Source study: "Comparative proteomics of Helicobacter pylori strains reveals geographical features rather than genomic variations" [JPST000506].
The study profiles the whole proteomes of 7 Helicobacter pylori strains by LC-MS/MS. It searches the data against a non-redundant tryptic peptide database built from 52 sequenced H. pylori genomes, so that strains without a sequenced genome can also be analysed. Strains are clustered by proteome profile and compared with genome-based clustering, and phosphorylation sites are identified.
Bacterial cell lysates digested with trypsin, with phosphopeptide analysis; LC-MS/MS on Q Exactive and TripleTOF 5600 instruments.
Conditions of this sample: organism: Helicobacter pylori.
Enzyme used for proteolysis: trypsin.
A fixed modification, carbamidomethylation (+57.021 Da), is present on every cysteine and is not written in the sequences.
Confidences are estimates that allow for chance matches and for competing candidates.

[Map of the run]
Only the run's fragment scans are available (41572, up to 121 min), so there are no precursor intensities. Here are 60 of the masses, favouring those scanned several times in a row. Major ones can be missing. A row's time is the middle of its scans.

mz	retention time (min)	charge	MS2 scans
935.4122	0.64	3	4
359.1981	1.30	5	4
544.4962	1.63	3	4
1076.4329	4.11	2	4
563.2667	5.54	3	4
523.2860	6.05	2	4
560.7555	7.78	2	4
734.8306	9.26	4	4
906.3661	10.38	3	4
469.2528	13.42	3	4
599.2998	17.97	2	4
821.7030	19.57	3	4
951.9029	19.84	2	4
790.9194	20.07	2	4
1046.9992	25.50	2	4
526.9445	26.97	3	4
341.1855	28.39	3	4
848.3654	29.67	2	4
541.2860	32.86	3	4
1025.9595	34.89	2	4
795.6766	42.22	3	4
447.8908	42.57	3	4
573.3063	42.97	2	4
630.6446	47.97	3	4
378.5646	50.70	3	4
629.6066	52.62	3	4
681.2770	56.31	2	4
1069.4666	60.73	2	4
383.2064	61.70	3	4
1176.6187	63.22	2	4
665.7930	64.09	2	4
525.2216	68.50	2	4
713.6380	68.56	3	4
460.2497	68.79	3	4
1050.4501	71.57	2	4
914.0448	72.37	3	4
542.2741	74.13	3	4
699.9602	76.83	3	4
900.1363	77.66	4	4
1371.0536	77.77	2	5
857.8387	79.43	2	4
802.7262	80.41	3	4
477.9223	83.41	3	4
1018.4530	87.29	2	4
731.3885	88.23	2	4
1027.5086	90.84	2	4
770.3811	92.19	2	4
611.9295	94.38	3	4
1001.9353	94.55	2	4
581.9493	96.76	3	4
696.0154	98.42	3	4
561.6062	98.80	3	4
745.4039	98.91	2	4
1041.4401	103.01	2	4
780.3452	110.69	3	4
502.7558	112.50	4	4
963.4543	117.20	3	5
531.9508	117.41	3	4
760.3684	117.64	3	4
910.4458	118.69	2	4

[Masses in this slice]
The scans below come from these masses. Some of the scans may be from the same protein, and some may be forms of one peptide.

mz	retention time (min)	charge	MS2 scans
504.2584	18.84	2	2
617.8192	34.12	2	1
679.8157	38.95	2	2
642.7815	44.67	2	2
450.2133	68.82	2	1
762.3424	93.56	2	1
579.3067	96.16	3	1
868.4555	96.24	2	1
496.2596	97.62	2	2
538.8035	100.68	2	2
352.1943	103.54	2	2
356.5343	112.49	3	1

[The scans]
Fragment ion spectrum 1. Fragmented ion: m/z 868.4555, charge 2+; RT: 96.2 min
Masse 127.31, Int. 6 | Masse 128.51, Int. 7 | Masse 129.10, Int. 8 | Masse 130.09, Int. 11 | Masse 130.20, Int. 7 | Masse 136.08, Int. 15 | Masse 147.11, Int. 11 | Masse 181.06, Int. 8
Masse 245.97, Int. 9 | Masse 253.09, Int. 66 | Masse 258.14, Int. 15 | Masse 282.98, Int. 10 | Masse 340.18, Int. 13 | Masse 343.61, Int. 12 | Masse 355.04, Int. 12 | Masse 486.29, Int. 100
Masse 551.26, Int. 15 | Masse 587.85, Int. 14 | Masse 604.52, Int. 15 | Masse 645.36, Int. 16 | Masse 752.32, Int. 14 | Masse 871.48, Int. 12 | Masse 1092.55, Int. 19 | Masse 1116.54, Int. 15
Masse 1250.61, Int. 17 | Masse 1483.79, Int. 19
Rank 1: HDLNASNIQVSAPLEK
ID confidence: probable
Alternative assignments: none in contention
Protein: Flagellar hook-length control protein FliK (F7218_06495, A0A7K1P1B0)
Annotated peaks: 130.09 y1-NH3+; 147.11 y1+; 253.09 b2+; 258.14 y2-H2O+; 340.18 PLE internal; 486.29 y4+; 551.26 b5+; 752.32 b7+; 871.48 y8+; 1092.55 b10+; 1250.61 b12+; 1483.79 y14+

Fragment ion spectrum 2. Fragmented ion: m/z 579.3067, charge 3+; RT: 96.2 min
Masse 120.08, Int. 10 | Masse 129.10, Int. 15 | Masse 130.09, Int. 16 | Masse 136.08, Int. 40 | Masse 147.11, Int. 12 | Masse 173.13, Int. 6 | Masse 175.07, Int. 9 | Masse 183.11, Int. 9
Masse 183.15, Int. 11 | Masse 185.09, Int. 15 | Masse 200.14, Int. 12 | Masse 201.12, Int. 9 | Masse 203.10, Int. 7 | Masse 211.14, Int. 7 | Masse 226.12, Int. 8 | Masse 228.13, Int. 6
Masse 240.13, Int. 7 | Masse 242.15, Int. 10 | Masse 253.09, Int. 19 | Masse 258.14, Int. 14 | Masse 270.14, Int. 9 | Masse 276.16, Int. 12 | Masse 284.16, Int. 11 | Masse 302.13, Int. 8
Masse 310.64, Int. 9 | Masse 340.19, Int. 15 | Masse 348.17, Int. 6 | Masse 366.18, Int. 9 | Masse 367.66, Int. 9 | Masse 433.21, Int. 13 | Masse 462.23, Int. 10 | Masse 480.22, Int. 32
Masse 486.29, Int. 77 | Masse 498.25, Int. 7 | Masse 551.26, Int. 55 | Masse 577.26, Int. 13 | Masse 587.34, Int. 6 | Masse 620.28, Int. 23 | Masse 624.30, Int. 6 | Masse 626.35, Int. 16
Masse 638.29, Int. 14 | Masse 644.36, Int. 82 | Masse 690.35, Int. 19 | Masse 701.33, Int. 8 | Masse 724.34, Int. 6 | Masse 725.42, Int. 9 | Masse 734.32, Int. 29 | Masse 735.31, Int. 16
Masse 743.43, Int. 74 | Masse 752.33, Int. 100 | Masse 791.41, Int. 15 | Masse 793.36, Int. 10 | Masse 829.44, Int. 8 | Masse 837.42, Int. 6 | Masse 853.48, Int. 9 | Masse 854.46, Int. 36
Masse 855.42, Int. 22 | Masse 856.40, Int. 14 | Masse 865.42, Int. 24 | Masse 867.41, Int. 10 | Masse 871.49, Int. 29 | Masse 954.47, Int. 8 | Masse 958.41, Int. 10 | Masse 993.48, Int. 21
Same neutral mass as scan 1, in a different charge state and at about the same time. Shared peaks include scan 1's b2+, b5+, b7+, y1+, y4+ and y8+.
Rank 1: HDLNASNIQVSAPLEK
ID confidence: confident
Alternative assignments: none in contention
Protein: Flagellar hook-length control protein FliK (F7218_06495, A0A7K1P1B0)
Annotated peaks: 129.10 y1-H2O+; 130.09 y1-NH3+; 147.11 y1+; 183.15 PL-CO internal; 200.14 LN-CO internal; 211.14 PL internal; 228.13 LN internal; 242.15 IQ internal; 253.09 b2+; 258.14 y2-H2O+; 276.16 y2+; 310.64 b6-H2O++; 340.19 PLE internal; 348.17 b3-H2O+; 366.18 b3+; 367.66 b7-H2O++; 433.21 b8++; 480.22 b4+; 486.29 y4+; 551.26 b5+; 620.28 b6-H2O+; 626.35 y6-H2O+; 638.29 b6+; 644.36 y6+; 724.34 a7+; 725.42 y7-H2O+; 734.32 b7-H2O+; 743.43 y7+; 752.33 b7+; 791.41 y15-NH3++; 837.42 a8+; 853.48 y8-H2O+; 854.46 y8-NH3+; 865.42 b8+; 871.49 y8+; 993.48 b9+

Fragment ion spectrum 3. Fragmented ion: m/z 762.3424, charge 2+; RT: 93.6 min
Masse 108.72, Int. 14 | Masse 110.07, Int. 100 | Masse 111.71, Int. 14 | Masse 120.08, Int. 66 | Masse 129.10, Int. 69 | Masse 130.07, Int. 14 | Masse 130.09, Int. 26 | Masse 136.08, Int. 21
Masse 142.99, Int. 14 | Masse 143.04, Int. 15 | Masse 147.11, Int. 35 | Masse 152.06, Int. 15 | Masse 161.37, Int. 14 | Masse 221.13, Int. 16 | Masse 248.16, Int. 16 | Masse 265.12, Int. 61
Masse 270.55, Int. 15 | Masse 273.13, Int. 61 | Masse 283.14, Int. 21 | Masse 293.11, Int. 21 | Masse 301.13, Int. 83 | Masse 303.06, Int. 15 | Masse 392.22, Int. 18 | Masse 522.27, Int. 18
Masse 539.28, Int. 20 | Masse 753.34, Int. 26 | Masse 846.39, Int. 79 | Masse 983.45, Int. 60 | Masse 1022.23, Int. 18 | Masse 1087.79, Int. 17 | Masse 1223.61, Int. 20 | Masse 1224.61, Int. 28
Rank 1: EYFTHSGYFGSTK
ID confidence: confident
Alternative assignments: none in contention
Protein: Large ribosomal subunit protein uL13 (rplM, P56038)
Annotated peaks: 110.07 Imm-H; 120.08 Imm-F; 129.10 y1-H2O+; 130.09 y1-NH3+; 136.08 Imm-Y; 147.11 y1+; 248.16 y2+; 265.12 a2+; 293.11 b2+; 392.22 y4+; 539.28 y5+; 753.34 p-H2O++; 846.39 y8+; 983.45 y9+

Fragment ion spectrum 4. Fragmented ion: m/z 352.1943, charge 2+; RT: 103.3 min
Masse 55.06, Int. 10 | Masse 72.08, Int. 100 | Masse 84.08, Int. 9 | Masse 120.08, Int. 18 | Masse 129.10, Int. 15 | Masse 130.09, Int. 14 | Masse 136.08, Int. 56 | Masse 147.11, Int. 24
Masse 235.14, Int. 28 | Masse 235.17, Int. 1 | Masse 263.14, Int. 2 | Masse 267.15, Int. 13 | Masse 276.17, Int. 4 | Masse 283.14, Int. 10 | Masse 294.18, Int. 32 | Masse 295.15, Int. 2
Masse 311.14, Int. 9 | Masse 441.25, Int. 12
Rank 1: unidentified

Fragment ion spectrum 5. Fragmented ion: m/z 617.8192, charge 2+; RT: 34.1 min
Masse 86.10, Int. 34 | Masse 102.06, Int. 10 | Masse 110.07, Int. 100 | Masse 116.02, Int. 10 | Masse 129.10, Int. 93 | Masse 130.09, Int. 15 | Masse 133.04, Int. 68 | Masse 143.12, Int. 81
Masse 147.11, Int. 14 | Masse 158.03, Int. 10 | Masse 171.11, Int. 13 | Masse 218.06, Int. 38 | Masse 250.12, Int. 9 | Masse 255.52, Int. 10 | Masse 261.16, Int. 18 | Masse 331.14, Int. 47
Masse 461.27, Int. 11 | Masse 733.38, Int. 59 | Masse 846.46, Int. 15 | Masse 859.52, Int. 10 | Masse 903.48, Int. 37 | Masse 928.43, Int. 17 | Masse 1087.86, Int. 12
Rank 1: AVCGLGTNSLNK selected as M+1
ID confidence: confident
Alternative assignments: none in contention
Protein: DUF262 domain-containing protein (DB721_02050, A0A7Z6X7J2)
Annotated peaks: 86.10 Imm-L/I; 129.10 y1-H2O+; 130.09 y1-NH3+; 133.04 Imm-C(cam); 143.12 a2+; 147.11 y1+; 171.11 b2+; 218.06 CG internal; 261.16 y2+; 331.14 b3+; 461.27 y4+; 733.38 y7+; 846.46 y8+; 903.48 y9+

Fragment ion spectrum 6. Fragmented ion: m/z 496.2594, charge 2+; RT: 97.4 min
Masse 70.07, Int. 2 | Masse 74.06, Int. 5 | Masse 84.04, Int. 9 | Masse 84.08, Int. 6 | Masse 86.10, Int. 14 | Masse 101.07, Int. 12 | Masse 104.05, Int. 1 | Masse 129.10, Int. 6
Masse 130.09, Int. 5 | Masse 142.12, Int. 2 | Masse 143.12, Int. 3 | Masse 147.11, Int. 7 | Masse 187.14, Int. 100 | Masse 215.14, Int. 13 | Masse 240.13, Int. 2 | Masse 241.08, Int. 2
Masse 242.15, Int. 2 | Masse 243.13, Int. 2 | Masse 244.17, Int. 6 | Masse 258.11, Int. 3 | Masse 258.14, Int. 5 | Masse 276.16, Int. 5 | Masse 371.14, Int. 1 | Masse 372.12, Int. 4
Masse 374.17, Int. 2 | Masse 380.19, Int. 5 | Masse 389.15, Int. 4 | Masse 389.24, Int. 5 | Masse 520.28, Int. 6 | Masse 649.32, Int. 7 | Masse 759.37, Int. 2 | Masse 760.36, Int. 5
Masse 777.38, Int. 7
Rank 1: TLQEMLEK
ID confidence: confident
Alternative assignments: none in contention
Protein: Large ribosomal subunit protein uL13 (rplM, P56038)
Annotated peaks: 74.06 a1+; 84.04 Imm-E-H2O; 84.08 Imm-K-NH3; 86.10 Imm-L/I; 101.07 Imm-Q; 104.05 Imm-M; 129.10 y1-H2O+; 130.09 y1-NH3+; 147.11 y1+; 187.14 a2+; 215.14 b2+; 242.15 LQ internal; 243.13 LE internal; 258.11 QE internal; 258.14 y2-H2O+; 276.16 y2+; 374.17 EML internal; 380.19 y6-H2O++; 389.15 QEM internal; 389.24 y3+; 520.28 y4+; 649.32 y5+; 759.37 y6-H2O+; 760.36 y6-NH3+; 777.38 y6+

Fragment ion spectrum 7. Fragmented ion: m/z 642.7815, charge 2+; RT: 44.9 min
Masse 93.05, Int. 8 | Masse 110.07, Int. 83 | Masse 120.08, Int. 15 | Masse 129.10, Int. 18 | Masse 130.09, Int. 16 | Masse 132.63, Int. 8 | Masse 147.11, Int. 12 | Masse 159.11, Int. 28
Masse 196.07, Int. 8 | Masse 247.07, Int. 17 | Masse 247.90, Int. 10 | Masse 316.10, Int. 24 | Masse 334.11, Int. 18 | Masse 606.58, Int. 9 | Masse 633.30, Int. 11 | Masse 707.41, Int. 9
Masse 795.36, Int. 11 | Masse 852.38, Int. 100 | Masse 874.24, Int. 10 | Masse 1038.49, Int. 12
Rank 1: MDSVGFEESQR
ID confidence: probable
Alternative assignments: none in contention
Protein: DUF374 domain-containing protein (HPATCC43504_01474, A0AAD1DCL4)
Annotated peaks: 120.08 Imm-F; 247.07 b2+; 316.10 b3-H2O+; 334.11 b3+; 795.36 y6+; 852.38 y7+; 1038.49 y9+

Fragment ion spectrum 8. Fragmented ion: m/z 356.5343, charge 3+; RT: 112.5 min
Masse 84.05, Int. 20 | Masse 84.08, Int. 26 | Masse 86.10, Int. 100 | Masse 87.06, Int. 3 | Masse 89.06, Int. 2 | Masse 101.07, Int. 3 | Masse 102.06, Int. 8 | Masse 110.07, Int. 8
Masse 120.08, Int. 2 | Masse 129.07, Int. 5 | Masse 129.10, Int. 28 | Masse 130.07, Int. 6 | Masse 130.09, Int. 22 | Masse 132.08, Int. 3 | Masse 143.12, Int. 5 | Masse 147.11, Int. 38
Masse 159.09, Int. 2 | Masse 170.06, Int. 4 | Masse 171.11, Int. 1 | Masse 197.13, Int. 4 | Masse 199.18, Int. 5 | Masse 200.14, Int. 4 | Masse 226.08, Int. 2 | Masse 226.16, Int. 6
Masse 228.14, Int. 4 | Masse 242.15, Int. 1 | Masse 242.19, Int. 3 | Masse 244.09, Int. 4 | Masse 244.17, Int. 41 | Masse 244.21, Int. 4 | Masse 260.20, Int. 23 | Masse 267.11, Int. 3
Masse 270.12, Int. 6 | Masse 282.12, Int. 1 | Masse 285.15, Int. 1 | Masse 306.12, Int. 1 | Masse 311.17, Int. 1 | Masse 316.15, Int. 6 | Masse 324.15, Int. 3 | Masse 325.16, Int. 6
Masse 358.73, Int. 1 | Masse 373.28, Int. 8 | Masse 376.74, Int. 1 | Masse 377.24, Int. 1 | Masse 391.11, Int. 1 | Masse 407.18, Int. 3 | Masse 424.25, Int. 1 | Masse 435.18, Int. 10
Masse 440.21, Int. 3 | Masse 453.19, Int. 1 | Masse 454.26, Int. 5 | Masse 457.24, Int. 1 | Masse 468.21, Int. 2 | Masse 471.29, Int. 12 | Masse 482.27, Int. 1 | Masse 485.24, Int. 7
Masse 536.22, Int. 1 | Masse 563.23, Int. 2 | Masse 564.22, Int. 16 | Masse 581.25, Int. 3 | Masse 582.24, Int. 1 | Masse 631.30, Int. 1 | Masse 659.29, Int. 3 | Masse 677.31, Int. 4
Rank 1: EWHEILLK
ID confidence: confident
Alternative assignments: none in contention
Protein: Glycosyltransferase family 8 protein (HGK51_00740, A0ABD7CBJ1)
Annotated peaks: 84.05 Imm-E-H2O; 84.08 Imm-K-NH3; 86.10 Imm-L/I; 102.06 a1+; 110.07 Imm-H; 129.10 y1-H2O+; 130.09 y1-NH3+; 147.11 y1+; 159.09 Imm-W; 242.19 y2-H2O+; 260.20 y2+; 267.11 HE internal; 324.15 WH internal; 373.28 y3+; 376.74 y6++; 435.18 b3-H2O+; 453.19 b3+; 564.22 b4-H2O+; 677.31 b5-H2O+

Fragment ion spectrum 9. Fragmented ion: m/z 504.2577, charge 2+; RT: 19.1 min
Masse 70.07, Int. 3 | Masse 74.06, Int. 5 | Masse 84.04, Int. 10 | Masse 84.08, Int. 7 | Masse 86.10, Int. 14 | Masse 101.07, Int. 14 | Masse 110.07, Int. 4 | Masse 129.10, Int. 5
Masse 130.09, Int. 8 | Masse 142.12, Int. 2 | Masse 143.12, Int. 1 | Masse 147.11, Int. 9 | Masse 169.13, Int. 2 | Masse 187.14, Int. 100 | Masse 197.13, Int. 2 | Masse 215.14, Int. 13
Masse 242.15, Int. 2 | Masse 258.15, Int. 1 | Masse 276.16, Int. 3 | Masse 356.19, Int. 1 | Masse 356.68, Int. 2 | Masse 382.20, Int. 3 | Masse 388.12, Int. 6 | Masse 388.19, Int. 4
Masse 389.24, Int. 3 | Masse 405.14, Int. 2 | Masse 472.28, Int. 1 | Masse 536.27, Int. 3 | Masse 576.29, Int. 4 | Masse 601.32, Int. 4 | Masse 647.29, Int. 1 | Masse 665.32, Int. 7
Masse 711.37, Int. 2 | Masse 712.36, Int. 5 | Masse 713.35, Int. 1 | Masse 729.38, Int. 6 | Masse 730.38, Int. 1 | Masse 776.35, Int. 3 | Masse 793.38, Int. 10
Against scan 6, this peptide measures about 16.00 Da heavier. Shared peaks include that scan's b2+, y1+, y2+ and y3+. Shifted by that mass: scan 6's y4+ to 536.27, y5+ to 665.32, y6+ to 793.38.
Rank 1: TLQEM[+15.9949]LEK
ID confidence: confident
Alternative assignments: none in contention
Protein: Large ribosomal subunit protein uL13 (rplM, P56038)
Annotated peaks: 74.06 a1+; 84.04 Imm-E-H2O; 84.08 Imm-K-NH3; 86.10 Imm-L/I; 101.07 Imm-Q; 129.10 y1-H2O+; 130.09 y1-NH3+; 147.11 y1+; 187.14 a2+; 197.13 b2-H2O+; 215.14 b2+; 242.15 LQ internal; 258.15 y2-H2O+; 276.16 y2+; 388.19 y6-H2O++; 389.24 y3+; 405.14 QEM[+15.9949] internal; 472.28 y4-CH4SO+; 536.27 y4+; 601.32 y5-CH4SO+; 665.32 y5+; 729.38 y6-CH4SO+; 776.35 y6-NH3+; 793.38 y6+

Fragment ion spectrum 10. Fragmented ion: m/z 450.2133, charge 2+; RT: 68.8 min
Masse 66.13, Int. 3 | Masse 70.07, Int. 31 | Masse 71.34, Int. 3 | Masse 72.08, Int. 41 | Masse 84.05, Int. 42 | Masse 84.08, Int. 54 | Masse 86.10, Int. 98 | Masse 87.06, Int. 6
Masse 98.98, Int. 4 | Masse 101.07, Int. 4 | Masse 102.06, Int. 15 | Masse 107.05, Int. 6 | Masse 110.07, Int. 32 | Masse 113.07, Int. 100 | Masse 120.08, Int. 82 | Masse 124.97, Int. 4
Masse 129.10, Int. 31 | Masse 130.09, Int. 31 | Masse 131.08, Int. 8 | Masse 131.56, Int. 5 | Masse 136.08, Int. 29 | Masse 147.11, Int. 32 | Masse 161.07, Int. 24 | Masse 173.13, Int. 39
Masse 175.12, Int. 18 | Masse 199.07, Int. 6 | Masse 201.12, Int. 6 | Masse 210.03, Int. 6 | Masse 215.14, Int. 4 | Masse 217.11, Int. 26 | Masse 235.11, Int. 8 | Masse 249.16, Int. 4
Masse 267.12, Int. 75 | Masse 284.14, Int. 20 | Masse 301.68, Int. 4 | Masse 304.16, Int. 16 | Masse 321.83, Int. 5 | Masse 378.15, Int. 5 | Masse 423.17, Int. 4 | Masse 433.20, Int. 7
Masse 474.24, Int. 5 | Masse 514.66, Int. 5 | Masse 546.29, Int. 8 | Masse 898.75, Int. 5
Rank 1: TDHLEER
ID confidence: likely
Alternative assignments: none in contention
Protein: a variant or close relative of Glycosyltransferase family 8 protein (HGK51_00740, A0ABD7CBJ1), if the peptide is right
Annotated peaks: 84.05 Imm-E-H2O; 86.10 Imm-L/I; 102.06 Imm-E; 110.07 Imm-H; 175.12 y1+; 199.07 b2-H2O+; 304.16 y2+; 433.20 y3+; 546.29 y4+

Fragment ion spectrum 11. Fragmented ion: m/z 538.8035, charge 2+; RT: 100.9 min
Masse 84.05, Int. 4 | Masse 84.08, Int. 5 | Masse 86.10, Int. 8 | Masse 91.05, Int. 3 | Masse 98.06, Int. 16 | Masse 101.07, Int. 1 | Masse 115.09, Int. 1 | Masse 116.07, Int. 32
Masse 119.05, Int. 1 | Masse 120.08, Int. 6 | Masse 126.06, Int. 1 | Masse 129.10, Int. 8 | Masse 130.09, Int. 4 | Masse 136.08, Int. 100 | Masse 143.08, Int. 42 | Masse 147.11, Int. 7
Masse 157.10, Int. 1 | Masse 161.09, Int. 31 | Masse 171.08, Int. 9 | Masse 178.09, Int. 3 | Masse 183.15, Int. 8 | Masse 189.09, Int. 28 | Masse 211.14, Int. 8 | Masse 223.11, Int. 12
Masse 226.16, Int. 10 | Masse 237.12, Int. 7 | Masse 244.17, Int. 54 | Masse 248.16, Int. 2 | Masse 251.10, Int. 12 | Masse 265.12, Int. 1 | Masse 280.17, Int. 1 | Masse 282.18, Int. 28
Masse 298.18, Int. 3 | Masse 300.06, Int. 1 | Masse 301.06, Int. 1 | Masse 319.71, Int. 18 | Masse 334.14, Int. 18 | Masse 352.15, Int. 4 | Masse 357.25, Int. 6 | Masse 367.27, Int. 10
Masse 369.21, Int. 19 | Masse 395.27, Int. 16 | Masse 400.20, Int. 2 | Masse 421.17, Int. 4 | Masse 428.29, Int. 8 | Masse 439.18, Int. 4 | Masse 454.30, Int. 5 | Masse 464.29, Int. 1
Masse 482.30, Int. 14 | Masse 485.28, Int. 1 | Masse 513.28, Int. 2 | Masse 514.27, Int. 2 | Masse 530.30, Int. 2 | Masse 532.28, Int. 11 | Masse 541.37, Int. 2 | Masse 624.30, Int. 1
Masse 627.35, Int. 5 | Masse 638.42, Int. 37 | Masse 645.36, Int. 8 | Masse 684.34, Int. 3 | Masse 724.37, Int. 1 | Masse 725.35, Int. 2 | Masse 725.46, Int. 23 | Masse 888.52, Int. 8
Rank 1: STYSPIAIPK
ID confidence: confident
Alternative assignments: none in contention
Protein: Acyl-CoA thioesterase YbgC (ybgC, P94842)
Annotated peaks: 84.08 Imm-K-NH3; 86.10 Imm-L/I; 129.10 y1-H2O+; 130.09 y1-NH3+; 136.08 Imm-Y; 147.11 y1+; 161.09 a2+; 171.08 b2-H2O+; 183.15 PI-CO internal; 189.09 b2+; 211.14 PI internal; 223.11 YS-CO internal; 226.16 y2-H2O+; 237.12 TY-CO internal; 244.17 y2+; 251.10 YS internal; 265.12 TY internal; 280.17 SPI-H2O internal; 282.18 PIA internal; 298.18 SPI internal; 319.71 y6++; 334.14 b3-H2O+; 352.15 b3+; 357.25 y3+; 369.21 SPIA internal; 395.27 PIAI internal; 421.17 b4-H2O+; 428.29 y4+; 439.18 b4+; 541.37 y5+; 638.42 y6+; 725.46 y7+; 888.52 y8+

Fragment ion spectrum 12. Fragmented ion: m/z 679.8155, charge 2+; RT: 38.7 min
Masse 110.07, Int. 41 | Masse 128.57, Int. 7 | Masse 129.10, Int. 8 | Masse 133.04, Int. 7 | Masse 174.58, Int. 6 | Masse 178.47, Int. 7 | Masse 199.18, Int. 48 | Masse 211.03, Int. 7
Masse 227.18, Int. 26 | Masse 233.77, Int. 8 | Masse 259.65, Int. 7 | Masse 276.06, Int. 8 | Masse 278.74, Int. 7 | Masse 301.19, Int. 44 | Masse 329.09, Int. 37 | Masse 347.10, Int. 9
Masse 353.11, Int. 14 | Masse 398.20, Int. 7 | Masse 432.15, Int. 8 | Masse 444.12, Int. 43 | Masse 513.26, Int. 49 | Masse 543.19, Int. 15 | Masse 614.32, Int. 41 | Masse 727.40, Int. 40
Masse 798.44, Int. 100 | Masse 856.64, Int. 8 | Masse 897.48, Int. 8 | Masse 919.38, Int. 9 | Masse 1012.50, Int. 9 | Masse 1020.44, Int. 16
Rank 1: EGCDVAITPDGPK
ID confidence: confident
Alternative assignments: none in contention
Protein: DUF374 domain-containing protein (HPATCC43504_01474, A0AAD1DCL4)
Annotated peaks: 129.10 y1-H2O+; 133.04 Imm-C(cam); 276.06 CD internal; 301.19 y3+; 329.09 b3-H2O+; 347.10 b3+; 398.20 y4-H2O+; 444.12 b4-H2O+; 513.26 y5+; 543.19 b5-H2O+; 614.32 y6+; 727.40 y7+; 798.44 y8+

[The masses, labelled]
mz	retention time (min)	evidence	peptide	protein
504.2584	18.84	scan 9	TLQEM[+15.9949]LEK	rplM
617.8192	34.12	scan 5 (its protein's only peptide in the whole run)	AVCGLGTNSLNK selected as M+1	DUF262 domain-containing protein (A0A7Z6X7J2) (rests on one peptide)
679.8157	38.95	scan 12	EGCDVAITPDGPK	DUF374 domain-containing protein (A0AAD1DCL4)
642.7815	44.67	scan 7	MDSVGFEESQR	DUF374 domain-containing protein (A0AAD1DCL4)
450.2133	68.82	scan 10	TDHLEER (uncertain)	a variant or close relative of Glycosyltransferase family 8 protein (A0ABD7CBJ1), if the peptide is right
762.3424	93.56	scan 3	EYFTHSGYFGSTK	rplM
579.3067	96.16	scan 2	HDLNASNIQVSAPLEK	Flagellar hook-length control protein FliK (A0A7K1P1B0)
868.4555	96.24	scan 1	HDLNASNIQVSAPLEK	Flagellar hook-length control protein FliK (A0A7K1P1B0)
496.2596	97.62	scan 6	TLQEMLEK	rplM
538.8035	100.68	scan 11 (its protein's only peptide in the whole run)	STYSPIAIPK	ybgC (rests on one peptide)
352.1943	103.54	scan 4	unknown	-
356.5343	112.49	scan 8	EWHEILLK	Glycosyltransferase family 8 protein (A0ABD7CBJ1)

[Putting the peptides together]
- Scans 3, 6 and 9: 2 peptides of Large ribosomal subunit protein uL13 (rplM, P56038). These scans cover residues 72-84 and 87-94 of its 141 residues.
- Scans 7 and 12: 2 peptides of DUF374 domain-containing protein (HPATCC43504_01474, A0AAD1DCL4). These scans cover residues 118-130 and 206-216 of its 220 residues.